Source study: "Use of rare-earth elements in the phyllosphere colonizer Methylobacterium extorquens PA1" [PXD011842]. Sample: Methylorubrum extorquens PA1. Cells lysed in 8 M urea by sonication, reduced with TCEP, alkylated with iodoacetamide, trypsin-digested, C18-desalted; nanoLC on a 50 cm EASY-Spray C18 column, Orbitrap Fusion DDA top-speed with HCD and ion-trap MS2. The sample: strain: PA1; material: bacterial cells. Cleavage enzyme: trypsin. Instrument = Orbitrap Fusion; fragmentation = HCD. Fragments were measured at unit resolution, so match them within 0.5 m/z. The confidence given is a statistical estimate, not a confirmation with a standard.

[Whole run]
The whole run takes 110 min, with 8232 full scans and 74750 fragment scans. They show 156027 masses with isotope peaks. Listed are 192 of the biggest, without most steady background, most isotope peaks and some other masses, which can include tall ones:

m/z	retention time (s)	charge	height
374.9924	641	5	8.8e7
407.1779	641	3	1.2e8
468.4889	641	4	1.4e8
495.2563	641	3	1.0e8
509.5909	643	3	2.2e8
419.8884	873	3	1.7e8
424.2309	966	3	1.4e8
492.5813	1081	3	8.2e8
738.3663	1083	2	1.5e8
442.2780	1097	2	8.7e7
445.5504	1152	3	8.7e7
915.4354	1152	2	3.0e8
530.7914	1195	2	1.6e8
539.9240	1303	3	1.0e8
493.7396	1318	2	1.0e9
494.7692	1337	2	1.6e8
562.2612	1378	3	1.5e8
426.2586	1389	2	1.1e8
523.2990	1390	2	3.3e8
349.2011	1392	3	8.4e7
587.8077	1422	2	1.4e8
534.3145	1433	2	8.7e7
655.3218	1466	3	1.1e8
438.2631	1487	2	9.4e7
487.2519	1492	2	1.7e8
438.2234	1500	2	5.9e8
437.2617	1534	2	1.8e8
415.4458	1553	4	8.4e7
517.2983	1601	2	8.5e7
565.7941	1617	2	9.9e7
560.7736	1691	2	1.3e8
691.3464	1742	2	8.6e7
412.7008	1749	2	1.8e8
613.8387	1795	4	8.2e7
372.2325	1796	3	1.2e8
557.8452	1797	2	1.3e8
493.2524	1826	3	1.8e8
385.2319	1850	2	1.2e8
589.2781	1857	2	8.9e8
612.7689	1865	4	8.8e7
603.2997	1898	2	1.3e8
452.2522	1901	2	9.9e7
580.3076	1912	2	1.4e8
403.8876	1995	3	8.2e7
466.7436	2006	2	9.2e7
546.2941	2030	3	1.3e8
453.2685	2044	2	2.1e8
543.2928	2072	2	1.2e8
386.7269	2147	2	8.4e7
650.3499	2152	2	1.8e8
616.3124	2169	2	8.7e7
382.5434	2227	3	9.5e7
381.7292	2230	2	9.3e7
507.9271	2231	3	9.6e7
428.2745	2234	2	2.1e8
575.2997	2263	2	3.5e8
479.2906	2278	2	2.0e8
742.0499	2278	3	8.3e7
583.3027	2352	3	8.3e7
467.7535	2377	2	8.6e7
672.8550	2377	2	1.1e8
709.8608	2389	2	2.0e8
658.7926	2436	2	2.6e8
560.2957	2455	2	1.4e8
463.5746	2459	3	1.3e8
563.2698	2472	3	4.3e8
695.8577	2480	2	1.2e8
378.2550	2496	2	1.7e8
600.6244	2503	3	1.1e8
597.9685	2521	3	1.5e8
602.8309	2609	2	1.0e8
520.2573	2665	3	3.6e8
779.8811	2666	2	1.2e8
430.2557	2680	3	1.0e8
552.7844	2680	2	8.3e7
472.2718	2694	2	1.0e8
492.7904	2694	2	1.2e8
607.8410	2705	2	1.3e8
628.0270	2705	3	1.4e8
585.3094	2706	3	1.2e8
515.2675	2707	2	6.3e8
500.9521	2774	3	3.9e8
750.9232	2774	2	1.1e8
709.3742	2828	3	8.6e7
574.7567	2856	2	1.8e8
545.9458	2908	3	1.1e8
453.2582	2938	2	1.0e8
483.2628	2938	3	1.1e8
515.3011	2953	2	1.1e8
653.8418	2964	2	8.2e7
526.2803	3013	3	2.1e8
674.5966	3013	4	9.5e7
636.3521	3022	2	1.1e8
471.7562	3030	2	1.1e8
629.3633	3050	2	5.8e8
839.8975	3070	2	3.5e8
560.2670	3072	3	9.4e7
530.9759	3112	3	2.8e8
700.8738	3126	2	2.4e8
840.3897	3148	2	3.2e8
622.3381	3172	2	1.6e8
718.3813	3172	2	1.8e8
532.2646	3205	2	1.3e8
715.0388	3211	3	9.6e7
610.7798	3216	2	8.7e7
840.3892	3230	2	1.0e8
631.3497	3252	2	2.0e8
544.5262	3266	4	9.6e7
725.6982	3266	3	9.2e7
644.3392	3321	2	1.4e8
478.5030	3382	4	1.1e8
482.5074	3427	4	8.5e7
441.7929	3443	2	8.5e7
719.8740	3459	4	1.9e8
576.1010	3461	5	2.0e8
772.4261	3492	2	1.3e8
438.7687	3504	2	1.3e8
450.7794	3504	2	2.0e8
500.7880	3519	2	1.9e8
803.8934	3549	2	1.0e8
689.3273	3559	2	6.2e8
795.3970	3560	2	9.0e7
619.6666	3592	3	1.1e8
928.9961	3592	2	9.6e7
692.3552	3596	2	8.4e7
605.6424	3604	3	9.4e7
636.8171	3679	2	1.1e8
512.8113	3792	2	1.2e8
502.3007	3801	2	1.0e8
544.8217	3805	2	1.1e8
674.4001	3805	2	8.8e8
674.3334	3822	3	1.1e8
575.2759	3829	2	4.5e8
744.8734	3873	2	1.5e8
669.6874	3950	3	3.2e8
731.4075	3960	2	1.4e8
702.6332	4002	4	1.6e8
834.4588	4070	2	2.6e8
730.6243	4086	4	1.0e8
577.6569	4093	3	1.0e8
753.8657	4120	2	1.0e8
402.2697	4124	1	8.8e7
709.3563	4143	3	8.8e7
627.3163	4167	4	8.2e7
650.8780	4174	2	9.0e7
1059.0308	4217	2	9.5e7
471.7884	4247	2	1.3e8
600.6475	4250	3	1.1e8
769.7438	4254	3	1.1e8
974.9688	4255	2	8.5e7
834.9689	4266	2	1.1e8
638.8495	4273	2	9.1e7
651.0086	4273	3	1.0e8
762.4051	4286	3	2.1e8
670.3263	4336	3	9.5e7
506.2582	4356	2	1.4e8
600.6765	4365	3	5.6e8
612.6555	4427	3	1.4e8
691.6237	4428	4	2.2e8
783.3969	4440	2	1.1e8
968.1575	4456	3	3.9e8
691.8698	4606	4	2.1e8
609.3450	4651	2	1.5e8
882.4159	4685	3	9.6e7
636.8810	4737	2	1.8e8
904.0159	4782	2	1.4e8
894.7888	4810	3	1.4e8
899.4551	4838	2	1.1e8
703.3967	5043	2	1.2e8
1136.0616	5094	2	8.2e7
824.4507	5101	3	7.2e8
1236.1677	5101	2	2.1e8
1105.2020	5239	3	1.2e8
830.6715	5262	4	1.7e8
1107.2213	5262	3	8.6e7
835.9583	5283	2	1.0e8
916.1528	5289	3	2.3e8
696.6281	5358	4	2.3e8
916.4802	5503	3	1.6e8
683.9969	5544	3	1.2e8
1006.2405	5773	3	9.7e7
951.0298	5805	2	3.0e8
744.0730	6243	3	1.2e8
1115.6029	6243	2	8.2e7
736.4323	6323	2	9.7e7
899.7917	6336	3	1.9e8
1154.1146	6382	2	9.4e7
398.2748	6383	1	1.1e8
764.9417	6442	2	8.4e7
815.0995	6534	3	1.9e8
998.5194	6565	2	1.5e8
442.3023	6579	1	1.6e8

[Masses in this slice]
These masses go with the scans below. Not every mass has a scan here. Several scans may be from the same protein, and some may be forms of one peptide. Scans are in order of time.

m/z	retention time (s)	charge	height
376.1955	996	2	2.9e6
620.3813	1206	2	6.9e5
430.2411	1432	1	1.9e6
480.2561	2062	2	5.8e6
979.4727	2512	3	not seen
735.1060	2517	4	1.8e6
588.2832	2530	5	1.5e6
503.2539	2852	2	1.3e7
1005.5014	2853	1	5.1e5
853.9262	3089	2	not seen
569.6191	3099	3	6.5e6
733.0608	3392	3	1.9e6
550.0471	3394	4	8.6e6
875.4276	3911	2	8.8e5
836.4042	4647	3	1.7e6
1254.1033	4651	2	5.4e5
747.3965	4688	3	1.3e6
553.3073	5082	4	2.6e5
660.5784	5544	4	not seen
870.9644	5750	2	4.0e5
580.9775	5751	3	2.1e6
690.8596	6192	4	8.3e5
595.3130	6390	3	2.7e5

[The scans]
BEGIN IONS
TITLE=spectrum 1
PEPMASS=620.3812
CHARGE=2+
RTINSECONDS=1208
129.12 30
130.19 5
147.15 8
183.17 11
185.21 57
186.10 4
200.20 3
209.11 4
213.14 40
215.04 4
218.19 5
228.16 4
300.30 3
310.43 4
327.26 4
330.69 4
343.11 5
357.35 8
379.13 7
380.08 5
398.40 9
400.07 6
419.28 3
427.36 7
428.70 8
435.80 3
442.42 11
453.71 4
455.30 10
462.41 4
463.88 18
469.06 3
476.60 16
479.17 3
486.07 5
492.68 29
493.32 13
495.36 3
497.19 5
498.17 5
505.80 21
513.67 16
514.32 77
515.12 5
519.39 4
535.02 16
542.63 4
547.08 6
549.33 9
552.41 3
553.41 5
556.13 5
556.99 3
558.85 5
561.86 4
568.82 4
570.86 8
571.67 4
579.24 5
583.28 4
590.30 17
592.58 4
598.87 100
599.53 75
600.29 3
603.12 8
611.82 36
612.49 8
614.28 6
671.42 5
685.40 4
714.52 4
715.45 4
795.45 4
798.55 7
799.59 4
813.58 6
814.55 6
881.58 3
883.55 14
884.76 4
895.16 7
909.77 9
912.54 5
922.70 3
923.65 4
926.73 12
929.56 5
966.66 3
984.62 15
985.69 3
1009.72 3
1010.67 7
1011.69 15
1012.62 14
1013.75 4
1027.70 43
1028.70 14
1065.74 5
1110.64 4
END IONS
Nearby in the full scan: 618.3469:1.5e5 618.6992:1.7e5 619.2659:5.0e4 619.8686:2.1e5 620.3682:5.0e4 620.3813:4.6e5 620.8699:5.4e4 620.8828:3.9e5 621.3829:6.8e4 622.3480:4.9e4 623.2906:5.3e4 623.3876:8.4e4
Potential peptides:
  VITGANK[Carbamyl]RPLK [80%]
Peak labels:
y(1)-H2O	129.12
y(1)	147.15
a(2)	185.21
b(2)	213.14
y(3)	357.35
b(5)	442.42
y(8)++	463.88
y(4)	513.67
y(9)++	514.32
y(10)++	570.86
prec-H2O++	611.82
y(6)	798.55
y(6) isotope	799.59
b(8)	883.55
y(8)-NH3	909.77
y(8)	926.73
y(9)-H2O	1009.72
y(9)-NH3	1010.67
y(9)	1027.70
y(9) isotope	1028.70

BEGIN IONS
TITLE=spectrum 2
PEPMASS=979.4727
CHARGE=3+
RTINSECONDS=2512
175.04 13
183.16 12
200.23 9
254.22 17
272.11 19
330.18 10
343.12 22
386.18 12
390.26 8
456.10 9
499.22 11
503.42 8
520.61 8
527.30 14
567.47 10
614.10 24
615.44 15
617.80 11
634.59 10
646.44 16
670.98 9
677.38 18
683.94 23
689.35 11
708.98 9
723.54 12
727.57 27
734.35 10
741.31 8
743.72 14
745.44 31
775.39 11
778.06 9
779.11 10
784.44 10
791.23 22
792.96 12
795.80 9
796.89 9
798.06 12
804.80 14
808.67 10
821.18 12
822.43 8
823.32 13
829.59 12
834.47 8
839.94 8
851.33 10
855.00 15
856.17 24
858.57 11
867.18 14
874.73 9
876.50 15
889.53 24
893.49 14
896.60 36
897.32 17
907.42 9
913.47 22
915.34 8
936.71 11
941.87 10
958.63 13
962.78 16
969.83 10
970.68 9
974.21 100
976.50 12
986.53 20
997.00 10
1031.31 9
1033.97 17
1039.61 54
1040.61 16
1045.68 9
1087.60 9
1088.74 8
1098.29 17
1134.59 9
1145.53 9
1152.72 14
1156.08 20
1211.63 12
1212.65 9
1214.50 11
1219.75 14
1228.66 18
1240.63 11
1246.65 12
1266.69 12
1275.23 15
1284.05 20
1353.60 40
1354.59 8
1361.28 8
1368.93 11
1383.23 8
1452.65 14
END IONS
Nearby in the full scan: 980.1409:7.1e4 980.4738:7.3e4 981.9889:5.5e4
Potential peptides:
  ISAVQKDENGADKQVNSIYMMSHSGAR [99%]
Peak labels:
y(1)	175.04
b(2)-H2O	183.16
b(3)-H2O	254.22
b(3)	272.11
y(4)	390.26
b(5)	499.22
y(5)	527.30
y(7)	745.44
y(14)++	791.23
y(15)++	855.00
y(8)	876.50
y(18)++	976.50
b(19)++	1031.31
y(9)	1039.61
y(9) isotope	1040.61
y(20)++	1098.29
y(10)-H2O	1134.59
y(10)	1152.72
y(22)++	1219.75
b(12)	1228.66
y(12)	1353.60
y(12) isotope	1354.59
y(25)++	1368.93
y(13)	1452.65

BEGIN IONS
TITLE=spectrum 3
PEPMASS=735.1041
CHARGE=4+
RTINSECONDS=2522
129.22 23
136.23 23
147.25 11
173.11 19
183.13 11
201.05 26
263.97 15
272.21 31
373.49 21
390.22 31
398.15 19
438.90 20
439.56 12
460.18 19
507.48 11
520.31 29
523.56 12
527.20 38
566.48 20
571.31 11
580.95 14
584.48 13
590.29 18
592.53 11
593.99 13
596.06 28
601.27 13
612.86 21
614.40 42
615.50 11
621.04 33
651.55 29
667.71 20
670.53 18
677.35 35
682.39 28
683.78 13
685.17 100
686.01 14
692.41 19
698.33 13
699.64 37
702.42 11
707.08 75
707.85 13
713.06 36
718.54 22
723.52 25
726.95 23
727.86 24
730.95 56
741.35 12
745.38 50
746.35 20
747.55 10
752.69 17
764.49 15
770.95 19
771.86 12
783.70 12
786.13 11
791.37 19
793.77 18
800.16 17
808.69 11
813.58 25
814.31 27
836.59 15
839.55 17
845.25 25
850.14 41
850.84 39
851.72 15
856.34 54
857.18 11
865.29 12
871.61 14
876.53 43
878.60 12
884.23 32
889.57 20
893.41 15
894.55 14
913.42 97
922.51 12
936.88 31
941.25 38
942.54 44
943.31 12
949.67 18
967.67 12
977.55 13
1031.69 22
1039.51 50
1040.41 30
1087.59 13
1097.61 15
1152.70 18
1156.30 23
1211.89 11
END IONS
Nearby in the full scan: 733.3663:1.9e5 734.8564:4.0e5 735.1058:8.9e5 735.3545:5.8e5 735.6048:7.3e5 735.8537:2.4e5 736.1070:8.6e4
Relative to scan 2, this peptide measures about 0.99 Da heavier. The peaks in common include that scan's b(3), b(19)++, y(4), y(5), y(7), y(8), y(9) and y(10).
Potential peptides:
  ISAVQKDEN[Deamidated]GADKQVNSIYMMSHSGAR [65%]
  ISAVQKDENGADKQ[Deamidated]VNSIYMMSHSGAR [25%]
The site of the modification is ambiguous.
Peak labels, taking the likeliest candidate:
imm(Y)	136.23
b(2)-H2O	183.13
b(3)	272.21
y(4)	390.22
y(8)++	438.90
y(9)++	520.31
y(5)	527.20
y(6)	614.40
b(13)-H2O++	670.53
y(12)++	677.35
y(13)++	726.95
prec-H2O++++	730.95
y(7)	745.38
y(7) isotope	746.35
b(16)++	850.14
y(8)	876.53
b(17)++	893.41
y(25)+++	913.42
b(18)-H2O++	941.25
y(26)+++	942.54
b(19)++	1031.69
y(9)	1039.51
y(9) isotope	1040.41
y(10)	1152.70
y(21)++	1156.30

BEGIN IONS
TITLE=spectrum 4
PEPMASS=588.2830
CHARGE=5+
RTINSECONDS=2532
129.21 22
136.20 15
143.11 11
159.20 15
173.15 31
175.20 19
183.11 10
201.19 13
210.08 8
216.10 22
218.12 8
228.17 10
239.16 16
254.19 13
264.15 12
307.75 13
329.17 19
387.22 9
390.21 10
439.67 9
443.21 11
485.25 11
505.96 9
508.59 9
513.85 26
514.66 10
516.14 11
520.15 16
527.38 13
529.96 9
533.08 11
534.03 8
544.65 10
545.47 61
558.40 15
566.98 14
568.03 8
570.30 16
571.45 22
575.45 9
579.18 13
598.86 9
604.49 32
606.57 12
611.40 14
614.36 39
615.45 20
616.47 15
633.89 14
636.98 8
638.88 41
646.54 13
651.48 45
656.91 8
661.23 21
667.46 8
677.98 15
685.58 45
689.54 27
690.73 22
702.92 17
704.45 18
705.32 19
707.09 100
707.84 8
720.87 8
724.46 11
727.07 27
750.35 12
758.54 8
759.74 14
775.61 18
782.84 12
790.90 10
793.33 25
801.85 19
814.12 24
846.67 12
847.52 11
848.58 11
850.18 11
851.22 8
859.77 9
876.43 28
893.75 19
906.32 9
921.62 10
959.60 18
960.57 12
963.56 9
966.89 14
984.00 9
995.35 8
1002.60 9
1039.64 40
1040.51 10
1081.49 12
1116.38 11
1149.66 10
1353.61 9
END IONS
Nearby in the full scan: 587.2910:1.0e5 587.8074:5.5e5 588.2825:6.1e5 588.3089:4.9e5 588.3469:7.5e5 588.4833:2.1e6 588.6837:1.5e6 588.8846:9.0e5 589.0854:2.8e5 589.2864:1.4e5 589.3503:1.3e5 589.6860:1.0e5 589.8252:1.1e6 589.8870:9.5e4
Against scan 2, the neutral mass is about 0.98 Da heavier. Recurring here: that scan's y(1), y(4), y(5), y(8), y(9), y(12) and y(14)++.
Potential peptides:
  ISAVQKDEN[Deamidated]GADKQVNSIYMMSHSGAR [90%]
Peak labels:
imm(Y)	136.20
a(2)	173.15
y(1)	175.20
b(2)-H2O	183.11
b(2)	201.19
y(2)-H2O	228.17
b(3)-H2O	254.19
y(4)	390.21
y(5)	527.38
y(6)	614.36
y(18)+++	651.48
b(7)-H2O	724.46
y(13)++	727.07
y(14)++	790.90
y(8)	876.43
b(17)++	893.75
y(9)	1039.64
y(9) isotope	1040.51
y(12)	1353.61

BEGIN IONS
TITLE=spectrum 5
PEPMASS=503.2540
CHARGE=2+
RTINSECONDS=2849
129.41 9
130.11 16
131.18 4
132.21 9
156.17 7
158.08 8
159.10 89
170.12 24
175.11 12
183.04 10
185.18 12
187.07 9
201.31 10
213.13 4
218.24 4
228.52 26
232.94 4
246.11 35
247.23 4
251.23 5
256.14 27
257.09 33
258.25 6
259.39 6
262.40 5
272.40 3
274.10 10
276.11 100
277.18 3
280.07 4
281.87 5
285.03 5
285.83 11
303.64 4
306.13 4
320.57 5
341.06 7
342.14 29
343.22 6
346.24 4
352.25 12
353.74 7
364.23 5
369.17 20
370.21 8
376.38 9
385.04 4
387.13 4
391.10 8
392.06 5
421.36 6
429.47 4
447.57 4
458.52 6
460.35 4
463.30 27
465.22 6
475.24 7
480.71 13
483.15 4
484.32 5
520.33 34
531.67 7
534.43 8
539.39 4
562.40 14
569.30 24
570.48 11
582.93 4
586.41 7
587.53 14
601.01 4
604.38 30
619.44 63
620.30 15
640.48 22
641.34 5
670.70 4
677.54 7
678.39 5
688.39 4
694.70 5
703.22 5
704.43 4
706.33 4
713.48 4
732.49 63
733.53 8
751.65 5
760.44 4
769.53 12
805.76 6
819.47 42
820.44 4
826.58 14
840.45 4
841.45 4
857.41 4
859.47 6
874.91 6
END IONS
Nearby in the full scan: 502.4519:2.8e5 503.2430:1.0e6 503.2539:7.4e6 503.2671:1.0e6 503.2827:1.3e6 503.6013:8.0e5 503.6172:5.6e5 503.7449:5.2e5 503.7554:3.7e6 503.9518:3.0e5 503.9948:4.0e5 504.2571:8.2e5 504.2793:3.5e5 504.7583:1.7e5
Potential peptides:
  WSIVEDTR [99%]
Peak labels:
y(1)-NH3	158.08
y(1)	175.11
a(2)	246.11
b(2)-H2O	256.14
b(2)	274.10
y(2)	276.11
b(3)-H2O	369.17
b(3)	387.13
y(3)	391.10
y(4)	520.33
y(5)	619.44
y(5) isotope	620.30
y(6)	732.49
y(6) isotope	733.53
y(7)	819.47
y(7) isotope	820.44

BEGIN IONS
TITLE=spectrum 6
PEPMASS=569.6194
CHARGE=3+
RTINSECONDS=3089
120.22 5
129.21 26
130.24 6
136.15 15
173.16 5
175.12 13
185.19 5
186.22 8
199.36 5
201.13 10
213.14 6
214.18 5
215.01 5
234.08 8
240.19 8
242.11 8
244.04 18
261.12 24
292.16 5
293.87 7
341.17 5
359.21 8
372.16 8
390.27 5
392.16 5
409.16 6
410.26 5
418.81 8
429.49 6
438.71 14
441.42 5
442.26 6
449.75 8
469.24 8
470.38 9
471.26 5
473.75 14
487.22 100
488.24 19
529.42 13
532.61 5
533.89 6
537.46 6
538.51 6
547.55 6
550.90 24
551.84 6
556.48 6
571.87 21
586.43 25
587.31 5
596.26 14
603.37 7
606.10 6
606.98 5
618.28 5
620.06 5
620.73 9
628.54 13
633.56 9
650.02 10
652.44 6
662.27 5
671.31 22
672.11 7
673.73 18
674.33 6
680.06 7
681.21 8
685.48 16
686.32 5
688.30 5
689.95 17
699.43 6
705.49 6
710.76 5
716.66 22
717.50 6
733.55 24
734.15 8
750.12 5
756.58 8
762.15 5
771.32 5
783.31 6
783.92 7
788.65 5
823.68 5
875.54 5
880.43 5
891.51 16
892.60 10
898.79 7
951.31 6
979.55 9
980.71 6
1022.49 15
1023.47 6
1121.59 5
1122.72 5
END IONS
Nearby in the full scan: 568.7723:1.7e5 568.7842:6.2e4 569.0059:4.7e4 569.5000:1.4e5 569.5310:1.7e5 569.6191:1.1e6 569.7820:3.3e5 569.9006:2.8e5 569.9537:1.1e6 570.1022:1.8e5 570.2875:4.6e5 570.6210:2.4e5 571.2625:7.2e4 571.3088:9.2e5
Potential peptides:
  AGISFGKDDMVVPENK [99%]
Peak labels:
imm(F)	120.22
b(2) or y(1)-H2O	129.21
b(3)	242.11
y(2)	261.12
y(3)	390.27
y(4)-NH3	470.38
y(4)	487.22
y(4) isotope	488.24
y(5)	586.43
y(5) isotope	587.31
y(6)	685.48
y(6) isotope	686.32
y(12)++	689.95
y(13)++	733.55
b(9)	891.51
b(9) isotope	892.60
b(10)	1022.49
b(10) isotope	1023.47
b(11)	1121.59

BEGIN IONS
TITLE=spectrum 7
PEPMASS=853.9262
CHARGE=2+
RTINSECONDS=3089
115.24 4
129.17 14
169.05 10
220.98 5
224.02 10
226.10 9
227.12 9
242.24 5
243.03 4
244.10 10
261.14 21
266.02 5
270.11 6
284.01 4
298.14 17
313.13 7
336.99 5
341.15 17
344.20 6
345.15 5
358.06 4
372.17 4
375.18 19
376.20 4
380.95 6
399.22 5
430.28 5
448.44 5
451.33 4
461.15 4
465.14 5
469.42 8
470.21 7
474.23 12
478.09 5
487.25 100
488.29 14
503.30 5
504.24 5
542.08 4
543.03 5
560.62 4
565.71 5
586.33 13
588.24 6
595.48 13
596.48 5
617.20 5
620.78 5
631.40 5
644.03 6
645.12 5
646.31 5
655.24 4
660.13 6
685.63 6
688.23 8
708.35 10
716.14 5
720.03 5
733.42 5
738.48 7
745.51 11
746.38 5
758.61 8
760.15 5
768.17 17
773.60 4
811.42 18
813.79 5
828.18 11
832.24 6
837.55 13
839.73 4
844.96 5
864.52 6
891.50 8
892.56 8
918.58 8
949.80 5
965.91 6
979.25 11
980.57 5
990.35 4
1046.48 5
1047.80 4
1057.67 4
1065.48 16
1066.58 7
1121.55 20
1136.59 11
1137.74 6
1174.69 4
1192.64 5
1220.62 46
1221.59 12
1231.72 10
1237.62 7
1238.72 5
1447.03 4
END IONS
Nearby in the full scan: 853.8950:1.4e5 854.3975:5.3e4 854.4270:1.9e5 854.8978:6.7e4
Same neutral mass as scan 6, in a different charge state and at about the same time. Recurring here: that scan's b(3), b(9), b(11), y(2), y(4), y(5) and y(13)++.
Potential peptides:
  AGISFGKDDMVVPENK [99%]
Peak labels:
b(2)	129.17
b(3)-H2O	224.02
b(3)	242.24
y(2)-NH3	244.10
y(2)	261.14
y(3)-H2O	372.17
y(4)	487.25
y(4) isotope	488.29
y(5)	586.33
y(13)++	733.42
prec-H2O++	844.96
b(9)	891.50
y(9)	1046.48
b(11)	1121.55
y(10)	1174.69
a(12)	1192.64
b(12)	1220.62
b(12) isotope	1221.59
y(11)	1231.72

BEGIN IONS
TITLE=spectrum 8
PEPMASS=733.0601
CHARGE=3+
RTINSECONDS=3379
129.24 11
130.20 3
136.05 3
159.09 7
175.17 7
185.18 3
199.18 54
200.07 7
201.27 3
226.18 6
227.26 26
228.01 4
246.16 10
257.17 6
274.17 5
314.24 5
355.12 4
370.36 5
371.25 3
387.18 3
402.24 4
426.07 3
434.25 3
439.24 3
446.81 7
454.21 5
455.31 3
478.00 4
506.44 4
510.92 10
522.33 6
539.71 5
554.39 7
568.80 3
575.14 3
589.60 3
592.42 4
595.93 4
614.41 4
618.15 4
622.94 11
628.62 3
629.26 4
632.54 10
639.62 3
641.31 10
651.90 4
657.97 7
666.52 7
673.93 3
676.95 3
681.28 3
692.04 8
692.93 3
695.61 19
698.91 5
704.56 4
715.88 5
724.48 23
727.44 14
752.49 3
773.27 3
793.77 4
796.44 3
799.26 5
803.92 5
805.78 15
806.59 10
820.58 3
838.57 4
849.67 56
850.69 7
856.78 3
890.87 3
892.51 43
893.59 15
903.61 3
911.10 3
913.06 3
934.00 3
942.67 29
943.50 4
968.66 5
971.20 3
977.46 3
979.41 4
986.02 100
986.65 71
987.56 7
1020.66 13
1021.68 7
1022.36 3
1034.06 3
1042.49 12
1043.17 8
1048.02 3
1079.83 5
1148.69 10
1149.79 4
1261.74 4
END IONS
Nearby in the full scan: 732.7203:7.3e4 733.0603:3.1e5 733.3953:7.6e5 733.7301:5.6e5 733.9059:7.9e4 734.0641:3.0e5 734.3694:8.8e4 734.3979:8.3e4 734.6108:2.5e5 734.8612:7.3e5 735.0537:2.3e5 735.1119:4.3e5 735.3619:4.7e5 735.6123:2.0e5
Potential peptides:
  ILSWSYGEIKKPETINYR [99%]
Peak labels:
imm(Y)	136.05
imm(W)	159.09
y(1)	175.17
a(2)	199.18
b(2)	227.26
b(3)	314.24
y(8)++	510.92
y(5)	666.52
y(12)++	724.48
prec-H2O+++	727.44
y(13)++	805.78
y(14)++	849.67
y(7)	892.51
y(7) isotope	893.59
y(15)++	942.67
y(16)++	986.02
y(8)	1020.66
y(8) isotope	1021.68
y(17)++	1042.49
y(9)	1148.69
y(9) isotope	1149.79
y(10)	1261.74

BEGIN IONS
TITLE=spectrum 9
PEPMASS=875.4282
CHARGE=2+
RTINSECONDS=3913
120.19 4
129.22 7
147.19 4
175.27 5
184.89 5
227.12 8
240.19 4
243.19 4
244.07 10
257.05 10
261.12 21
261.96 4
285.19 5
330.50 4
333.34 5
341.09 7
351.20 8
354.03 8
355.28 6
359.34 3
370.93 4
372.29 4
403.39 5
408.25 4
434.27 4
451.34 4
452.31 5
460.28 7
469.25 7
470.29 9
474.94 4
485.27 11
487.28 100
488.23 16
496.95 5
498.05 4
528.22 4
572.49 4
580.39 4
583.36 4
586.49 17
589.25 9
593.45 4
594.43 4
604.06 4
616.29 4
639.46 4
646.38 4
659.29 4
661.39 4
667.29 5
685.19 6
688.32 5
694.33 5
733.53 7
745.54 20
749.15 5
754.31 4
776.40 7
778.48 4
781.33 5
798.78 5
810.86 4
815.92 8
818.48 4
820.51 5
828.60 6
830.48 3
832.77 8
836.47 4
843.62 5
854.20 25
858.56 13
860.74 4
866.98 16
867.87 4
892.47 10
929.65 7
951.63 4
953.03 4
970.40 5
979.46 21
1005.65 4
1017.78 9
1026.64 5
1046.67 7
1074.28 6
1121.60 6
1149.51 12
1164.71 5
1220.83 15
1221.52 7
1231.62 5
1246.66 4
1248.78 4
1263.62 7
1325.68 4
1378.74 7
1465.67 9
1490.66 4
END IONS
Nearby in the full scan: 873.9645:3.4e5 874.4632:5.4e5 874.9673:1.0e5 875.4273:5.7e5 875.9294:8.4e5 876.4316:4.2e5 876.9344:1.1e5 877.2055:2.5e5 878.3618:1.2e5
Against scan 7, the neutral mass is about 43.00 Da heavier. Shared peaks include that scan's y(2), y(4), y(5) and y(11). Shifted by that mass: scan 7's b(3) to 285.19, b(11) to 1164.71, b(12) to 1263.62.
Potential peptides:
  [Carbamyl]-AGISFGKDDMVVPENK [85%]
Peak labels:
imm(F)	120.19
y(1)	147.19
y(2)-H2O	243.19
y(2)-NH3	244.07
a(3)	257.05
y(2)	261.12
b(3)	285.19
b(4)-H2O	354.03
y(4)-H2O	469.25
y(4)-NH3	470.29
y(4)	487.28
y(4) isotope	488.23
y(5)	586.49
y(6)-H2O	667.29
b(14)++	745.54
b(11)	1164.71
y(11)	1231.62
b(12)-NH3	1246.66
b(12)	1263.62
y(12)	1378.74
y(13)	1465.67

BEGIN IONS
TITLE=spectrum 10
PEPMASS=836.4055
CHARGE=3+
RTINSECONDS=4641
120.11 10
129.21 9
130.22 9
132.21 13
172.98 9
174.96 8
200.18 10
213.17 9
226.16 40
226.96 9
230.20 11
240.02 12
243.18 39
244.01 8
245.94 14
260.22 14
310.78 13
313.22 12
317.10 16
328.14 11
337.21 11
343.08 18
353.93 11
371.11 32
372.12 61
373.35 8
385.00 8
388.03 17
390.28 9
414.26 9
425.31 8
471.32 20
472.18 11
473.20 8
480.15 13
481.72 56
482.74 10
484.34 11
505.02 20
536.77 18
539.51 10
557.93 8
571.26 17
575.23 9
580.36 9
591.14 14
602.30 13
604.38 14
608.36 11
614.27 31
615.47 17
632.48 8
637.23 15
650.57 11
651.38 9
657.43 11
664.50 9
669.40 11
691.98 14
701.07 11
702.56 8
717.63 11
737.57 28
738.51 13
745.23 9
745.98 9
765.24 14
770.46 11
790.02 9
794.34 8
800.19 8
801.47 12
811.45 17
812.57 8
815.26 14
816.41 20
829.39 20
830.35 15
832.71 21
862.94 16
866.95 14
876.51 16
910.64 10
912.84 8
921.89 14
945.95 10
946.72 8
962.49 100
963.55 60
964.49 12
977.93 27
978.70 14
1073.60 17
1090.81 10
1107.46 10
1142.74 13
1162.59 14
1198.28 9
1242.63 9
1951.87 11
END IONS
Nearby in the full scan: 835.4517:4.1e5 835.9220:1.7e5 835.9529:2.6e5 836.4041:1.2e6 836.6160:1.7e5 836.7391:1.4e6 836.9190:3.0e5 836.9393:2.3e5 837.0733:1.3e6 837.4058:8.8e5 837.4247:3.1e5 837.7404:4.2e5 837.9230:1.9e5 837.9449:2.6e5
Potential peptides:
  NQEVMNLFNQQAQPQSFDQIK [99%]
Peak labels:
imm(F)	120.11
y(1)-H2O	129.21
b(2)-NH3	226.16
b(2)	243.18
y(2)	260.22
y(3)-NH3	371.11
b(3)	372.12
b(4)	471.32
y(8)++	481.72
b(5)	602.30
y(5)-H2O	632.48
y(5)	650.57
y(6)	737.57
y(6) isotope	738.51
b(7)-H2O	811.45
b(7)-H2O isotope	812.57
b(7)	829.39
y(8)	962.49
y(8) isotope	963.55
y(9)-NH3 or b(9)-NH3	1073.60

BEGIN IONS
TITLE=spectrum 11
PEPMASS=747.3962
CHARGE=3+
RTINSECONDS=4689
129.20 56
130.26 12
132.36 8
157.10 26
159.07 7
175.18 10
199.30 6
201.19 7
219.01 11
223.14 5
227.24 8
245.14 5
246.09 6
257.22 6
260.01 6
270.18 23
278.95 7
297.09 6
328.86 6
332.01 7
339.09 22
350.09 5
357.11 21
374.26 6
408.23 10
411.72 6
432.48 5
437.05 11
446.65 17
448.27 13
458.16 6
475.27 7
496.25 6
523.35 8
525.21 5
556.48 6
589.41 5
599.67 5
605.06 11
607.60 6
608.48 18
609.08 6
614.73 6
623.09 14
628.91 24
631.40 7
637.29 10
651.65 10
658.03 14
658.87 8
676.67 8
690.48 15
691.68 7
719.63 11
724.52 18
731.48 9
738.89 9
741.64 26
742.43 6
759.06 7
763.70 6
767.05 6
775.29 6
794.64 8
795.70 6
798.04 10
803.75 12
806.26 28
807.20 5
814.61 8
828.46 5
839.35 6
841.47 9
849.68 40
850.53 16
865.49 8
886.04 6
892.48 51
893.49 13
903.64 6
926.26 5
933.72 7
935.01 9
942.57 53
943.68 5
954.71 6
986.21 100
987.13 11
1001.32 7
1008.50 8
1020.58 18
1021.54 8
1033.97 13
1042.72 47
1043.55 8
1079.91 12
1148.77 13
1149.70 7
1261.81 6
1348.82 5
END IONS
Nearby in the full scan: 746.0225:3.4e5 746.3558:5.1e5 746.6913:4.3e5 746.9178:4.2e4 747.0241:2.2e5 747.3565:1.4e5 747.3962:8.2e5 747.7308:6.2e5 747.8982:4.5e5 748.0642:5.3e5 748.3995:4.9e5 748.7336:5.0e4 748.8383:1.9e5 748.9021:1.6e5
Relative to scan 8, the neutral mass is about 43.01 Da heavier. Recurring here: scan 8's y(9), y(10), y(12)++, y(13)++, y(14)++, y(15)++, y(16)++ and y(17)++. Shifted by that mass: that scan's b(2) to 270.18, b(3) to 357.11.
Potential peptides:
  [Carbamyl]-ILSWSYGEIKKPETINYR [90%]
Peak labels:
a(1)	129.20
b(1)	157.10
imm(W)	159.07
y(1)	175.18
b(2)	270.18
b(3)	357.11
y(15)+++	628.91
y(10)++	631.40
y(16)+++	658.03
y(12)++	724.52
prec-H2O+++	741.64
y(13)++	806.26
y(14)++	849.68
b(15)-H2O++	886.04
y(7)	892.48
y(7) isotope	893.49
y(15)++	942.57
y(16)++	986.21
y(8)	1020.58
y(8) isotope	1021.54
y(17)++	1042.72
y(9)	1148.77
y(9) isotope	1149.70
y(10)	1261.81
b(11)	1348.82

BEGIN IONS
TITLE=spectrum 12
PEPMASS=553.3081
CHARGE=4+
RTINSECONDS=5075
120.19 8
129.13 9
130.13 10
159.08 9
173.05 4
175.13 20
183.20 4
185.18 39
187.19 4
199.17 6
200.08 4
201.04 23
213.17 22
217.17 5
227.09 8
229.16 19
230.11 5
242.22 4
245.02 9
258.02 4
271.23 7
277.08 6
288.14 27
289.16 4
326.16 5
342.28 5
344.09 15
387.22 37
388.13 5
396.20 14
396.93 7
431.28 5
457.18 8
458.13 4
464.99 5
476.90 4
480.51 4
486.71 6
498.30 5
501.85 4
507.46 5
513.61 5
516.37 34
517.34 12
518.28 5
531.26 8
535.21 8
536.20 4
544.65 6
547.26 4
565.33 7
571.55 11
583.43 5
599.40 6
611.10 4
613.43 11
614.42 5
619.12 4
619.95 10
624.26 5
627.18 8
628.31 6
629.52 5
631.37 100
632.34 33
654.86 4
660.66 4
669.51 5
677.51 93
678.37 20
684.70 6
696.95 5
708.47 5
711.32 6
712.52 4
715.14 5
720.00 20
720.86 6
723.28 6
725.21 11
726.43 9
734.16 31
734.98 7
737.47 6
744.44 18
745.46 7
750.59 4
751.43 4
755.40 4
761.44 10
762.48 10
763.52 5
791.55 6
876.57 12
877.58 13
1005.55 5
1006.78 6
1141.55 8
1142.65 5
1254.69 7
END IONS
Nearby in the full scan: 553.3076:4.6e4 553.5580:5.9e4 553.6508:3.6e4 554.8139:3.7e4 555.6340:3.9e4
Potential peptides:
  LVEKEKPEVWDILDEVIR [99%]
Peak labels:
imm(W)	159.08
y(1)	175.13
a(2)	185.18
b(2)	213.17
y(2)-NH3	271.23
y(2)	288.14
b(3)	342.28
y(3)	387.22
y(3) isotope	388.13
y(4)-H2O	498.30
y(4)	516.37
y(4) isotope	517.34
b(5)	599.40
y(5)-H2O	613.43
b(10)++	619.95
y(5)	631.37
y(5) isotope	632.34
b(11)++	677.51
b(12)++	734.16
y(6)	744.44
y(6) isotope	745.46
y(9)-NH3	1141.55
y(9)-NH3 isotope	1142.65

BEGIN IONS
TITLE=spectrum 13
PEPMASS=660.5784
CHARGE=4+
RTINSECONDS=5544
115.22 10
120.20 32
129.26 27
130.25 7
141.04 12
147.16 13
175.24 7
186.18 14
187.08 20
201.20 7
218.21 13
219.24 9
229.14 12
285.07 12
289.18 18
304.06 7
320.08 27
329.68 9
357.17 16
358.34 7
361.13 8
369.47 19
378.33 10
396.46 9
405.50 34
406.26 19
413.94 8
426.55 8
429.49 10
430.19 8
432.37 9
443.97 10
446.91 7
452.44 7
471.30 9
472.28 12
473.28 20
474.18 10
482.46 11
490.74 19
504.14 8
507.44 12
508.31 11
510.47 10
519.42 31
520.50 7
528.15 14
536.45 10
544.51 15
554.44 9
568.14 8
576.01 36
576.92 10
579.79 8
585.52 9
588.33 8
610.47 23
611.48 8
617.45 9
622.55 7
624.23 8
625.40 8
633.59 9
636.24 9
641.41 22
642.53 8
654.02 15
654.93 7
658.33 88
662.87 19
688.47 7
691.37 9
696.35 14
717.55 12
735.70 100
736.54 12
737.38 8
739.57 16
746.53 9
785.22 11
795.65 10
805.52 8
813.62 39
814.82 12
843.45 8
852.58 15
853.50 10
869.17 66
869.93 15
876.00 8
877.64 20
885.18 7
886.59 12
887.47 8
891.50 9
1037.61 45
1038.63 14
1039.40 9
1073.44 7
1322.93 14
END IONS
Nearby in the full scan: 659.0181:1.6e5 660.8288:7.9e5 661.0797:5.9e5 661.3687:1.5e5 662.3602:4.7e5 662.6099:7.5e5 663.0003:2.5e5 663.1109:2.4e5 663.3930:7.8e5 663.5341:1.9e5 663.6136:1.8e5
Potential peptides:
  ADDKNNPMQGVFGDIGQLEHALAAK [99%]
Peak labels:
imm(F)	120.20
y(1)	147.16
b(2)	187.08
y(2)-NH3	201.20
y(2)	218.21
y(3)	289.18
b(6)++	329.68
b(7)++	378.33
b(4)	430.19
b(8)++	443.97
y(5)	473.28
y(14)+++ or y(9)++	490.74
y(10)++	519.42
b(10)++	536.45
y(11)++	576.01
y(6)	610.47
y(6) isotope	611.48
y(12)++	633.59
b(6)	658.33
y(14)++	735.70
y(7)	739.57
y(15)++	785.22
y(16)++	813.62
y(8)	852.58
y(8) isotope	853.50
y(17)++	877.64
y(10)	1037.61
y(10) isotope	1038.63

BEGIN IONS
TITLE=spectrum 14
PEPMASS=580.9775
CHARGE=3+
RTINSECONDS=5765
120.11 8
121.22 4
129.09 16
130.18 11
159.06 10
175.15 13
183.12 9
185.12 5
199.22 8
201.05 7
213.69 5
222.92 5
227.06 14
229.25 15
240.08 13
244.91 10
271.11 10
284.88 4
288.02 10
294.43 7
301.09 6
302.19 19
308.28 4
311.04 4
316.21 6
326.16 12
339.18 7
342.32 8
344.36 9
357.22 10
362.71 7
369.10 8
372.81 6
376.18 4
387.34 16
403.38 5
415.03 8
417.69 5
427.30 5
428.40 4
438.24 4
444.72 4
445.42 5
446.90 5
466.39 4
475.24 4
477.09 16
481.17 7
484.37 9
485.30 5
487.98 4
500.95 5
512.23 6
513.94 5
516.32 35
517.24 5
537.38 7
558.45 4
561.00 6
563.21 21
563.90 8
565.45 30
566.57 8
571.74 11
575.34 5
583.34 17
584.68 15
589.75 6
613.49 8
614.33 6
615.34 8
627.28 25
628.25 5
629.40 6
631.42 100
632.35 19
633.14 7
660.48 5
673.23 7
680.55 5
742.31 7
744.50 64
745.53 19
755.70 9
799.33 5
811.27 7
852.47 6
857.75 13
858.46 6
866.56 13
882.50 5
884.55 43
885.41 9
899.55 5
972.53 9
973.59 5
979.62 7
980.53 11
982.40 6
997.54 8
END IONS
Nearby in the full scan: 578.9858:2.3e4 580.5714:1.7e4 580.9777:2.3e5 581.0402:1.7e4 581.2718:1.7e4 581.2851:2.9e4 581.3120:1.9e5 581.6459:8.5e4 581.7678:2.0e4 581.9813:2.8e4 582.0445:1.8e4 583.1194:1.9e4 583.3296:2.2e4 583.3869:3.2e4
Against scan 12, the neutral mass is about 469.29 Da lighter. The peaks in common include scan 12's y(1), y(3), y(4), y(5) and y(6).
Potential peptides:
  EKPEVWDILDEVIR [99%]
Peak labels:
imm(W)	159.06
y(1)	175.15
y(3)	387.34
b(4)	484.37
y(4)	516.32
y(4) isotope	517.24
b(5)-H2O	565.45
b(5)-H2O isotope	566.57
b(5)	583.34
y(10)++	629.40
y(5)	631.42
y(5) isotope	632.35
y(6)	744.50
y(6) isotope	745.53
b(7)	884.55
b(7) isotope	885.41
y(8)	972.53
y(8) isotope	973.59
b(8)-NH3	980.53
b(8)	997.54

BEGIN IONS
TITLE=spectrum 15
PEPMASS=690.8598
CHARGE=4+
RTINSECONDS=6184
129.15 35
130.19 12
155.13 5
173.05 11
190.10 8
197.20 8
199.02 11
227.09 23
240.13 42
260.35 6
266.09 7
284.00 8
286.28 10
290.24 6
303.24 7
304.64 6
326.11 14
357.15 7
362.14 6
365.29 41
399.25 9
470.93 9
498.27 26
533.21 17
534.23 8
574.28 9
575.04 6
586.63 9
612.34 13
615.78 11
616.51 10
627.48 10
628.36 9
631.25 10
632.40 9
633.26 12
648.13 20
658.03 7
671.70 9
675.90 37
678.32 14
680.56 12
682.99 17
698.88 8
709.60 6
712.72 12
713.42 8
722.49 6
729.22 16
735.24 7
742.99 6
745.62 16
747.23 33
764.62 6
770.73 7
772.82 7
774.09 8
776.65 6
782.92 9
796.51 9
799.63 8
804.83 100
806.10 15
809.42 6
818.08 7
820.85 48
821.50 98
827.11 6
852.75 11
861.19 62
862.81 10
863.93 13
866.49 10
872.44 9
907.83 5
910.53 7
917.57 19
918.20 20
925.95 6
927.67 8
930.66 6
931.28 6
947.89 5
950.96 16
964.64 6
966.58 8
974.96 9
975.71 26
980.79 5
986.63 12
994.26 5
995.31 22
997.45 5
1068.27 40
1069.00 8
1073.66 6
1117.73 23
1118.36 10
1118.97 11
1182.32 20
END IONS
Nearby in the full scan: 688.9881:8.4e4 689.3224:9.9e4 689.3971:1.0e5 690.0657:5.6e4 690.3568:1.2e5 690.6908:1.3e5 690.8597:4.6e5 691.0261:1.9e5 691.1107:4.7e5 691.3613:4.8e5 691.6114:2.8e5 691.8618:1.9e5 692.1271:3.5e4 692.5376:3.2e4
Potential peptides:
  EK[Carbamyl]PEVWDILDEVIREHPVMLNR [40%]
  [Carbamyl]-EKPEVWDILDEVIREHPVMLNR [40%]
The site of the modification is ambiguous.
Peak labels, taking the likeliest candidate:
b(2)-NH3	284.00
y(6)++	365.29
y(8)++ or y(12)+++	498.27
y(4)	533.21
y(14)+++	574.28
y(6)	729.22
y(12)++	747.23
y(13)++	804.83
y(20)+++	820.85
y(14)++	861.19
b(21)+++	862.81
y(7)	866.49
y(15)++	917.57
b(15)++	947.89
y(16)++	974.96
y(8)	995.31
y(17)++	1068.27
y(18)++	1117.73
y(19)++	1182.32

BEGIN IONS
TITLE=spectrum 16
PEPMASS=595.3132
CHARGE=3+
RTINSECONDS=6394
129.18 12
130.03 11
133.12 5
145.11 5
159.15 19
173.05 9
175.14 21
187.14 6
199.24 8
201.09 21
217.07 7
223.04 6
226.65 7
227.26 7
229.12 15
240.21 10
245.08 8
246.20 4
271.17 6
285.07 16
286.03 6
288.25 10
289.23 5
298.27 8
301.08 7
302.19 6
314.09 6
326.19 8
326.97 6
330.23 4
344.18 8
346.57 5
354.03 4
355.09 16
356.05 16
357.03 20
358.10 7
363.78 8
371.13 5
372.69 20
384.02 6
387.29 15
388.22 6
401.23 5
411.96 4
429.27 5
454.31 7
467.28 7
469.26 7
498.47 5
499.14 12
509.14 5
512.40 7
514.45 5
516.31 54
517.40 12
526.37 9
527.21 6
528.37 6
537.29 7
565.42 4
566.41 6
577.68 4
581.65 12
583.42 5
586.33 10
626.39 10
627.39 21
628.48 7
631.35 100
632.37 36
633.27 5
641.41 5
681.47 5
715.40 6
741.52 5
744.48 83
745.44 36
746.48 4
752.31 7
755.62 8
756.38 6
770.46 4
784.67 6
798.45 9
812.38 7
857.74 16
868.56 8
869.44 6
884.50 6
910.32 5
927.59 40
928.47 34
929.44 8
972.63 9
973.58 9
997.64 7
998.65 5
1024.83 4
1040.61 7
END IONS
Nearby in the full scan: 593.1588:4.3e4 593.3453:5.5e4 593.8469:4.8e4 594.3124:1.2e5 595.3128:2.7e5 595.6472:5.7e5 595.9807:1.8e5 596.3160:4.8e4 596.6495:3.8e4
Relative to scan 14, this peptide measures about 43.01 Da heavier. Recurring here: scan 14's y(1), y(3), y(4), y(5), y(6) and y(8). Shifted by that mass: that scan's b(5) to 626.39, b(7) to 927.59, b(8) to 1040.61.
Potential peptides:
  [Carbamyl]-EKPEVWDILDEVIR [50%]
  EK[Carbamyl]PEVWDILDEVIR [20%]
The site of the modification is ambiguous.
Peak labels, taking the likeliest candidate:
imm(W)	159.15
b(1)	173.05
y(1)	175.14
y(2)-NH3	271.17
y(2)	288.25
y(6)++	372.69
y(3)	387.29
y(7)++	429.27
y(4)	516.31
y(4) isotope	517.40
b(5)	626.39
y(5)	631.35
y(5) isotope	632.37
y(6)	744.48
y(6) isotope	745.44
b(6)	812.38
b(7)	927.59
y(8)	972.63
b(8)	1040.61

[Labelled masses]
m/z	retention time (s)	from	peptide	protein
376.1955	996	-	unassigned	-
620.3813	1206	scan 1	VITGANK[Carbamyl]RPLK (uncertain)	rpoC, if the peptide is right
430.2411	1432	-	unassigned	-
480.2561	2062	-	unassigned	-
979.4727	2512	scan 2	ISAVQKDENGADKQVNSIYMMSHSGAR	rpoC
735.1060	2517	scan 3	ISAVQKDEN[Deamidated]GADKQVNSIYMMSHSGAR (site uncertain)	rpoC
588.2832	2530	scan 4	ISAVQKDEN[Deamidated]GADKQVNSIYMMSHSGAR	rpoC
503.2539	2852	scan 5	WSIVEDTR	rpoC
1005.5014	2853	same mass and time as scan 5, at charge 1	WSIVEDTR	rpoC
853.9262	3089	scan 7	AGISFGKDDMVVPENK	rpoC
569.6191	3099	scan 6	AGISFGKDDMVVPENK	rpoC
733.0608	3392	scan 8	ILSWSYGEIKKPETINYR	rpoC
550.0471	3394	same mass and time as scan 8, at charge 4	ILSWSYGEIKKPETINYR	rpoC
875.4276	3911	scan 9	[Carbamyl]-AGISFGKDDMVVPENK	rpoC
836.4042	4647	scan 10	NQEVMNLFNQQAQPQSFDQIK	rpoC
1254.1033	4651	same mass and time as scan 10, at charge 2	NQEVMNLFNQQAQPQSFDQIK	rpoC
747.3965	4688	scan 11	[Carbamyl]-ILSWSYGEIKKPETINYR	rpoC
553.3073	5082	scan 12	LVEKEKPEVWDILDEVIR	rpoC
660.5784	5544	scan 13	ADDKNNPMQGVFGDIGQLEHALAAK	rpoC
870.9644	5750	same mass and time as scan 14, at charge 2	EKPEVWDILDEVIR	rpoC
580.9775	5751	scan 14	EKPEVWDILDEVIR	rpoC
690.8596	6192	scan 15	EK[Carbamyl]PEVWDILDEVIREHPVMLNR (only a guess)	rpoC, if the peptide is right
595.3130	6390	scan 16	[Carbamyl]-EKPEVWDILDEVIR (uncertain)	rpoC, if the peptide is right

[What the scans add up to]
- Scans 2, 3, 4, 5, 6, 7, 8, 9, 10, 11, 12, 13 and 14: 8 peptides of DNA-directed RNA polymerase subunit beta' (rpoC, A9W8N9, Methylorubrum extorquens). These scans cover residues 2-22, 31-48, 402-419, 528-552, 645-668 and 711-737 of its 1405 residues. Scans 1, 15 and 16 may belong here too.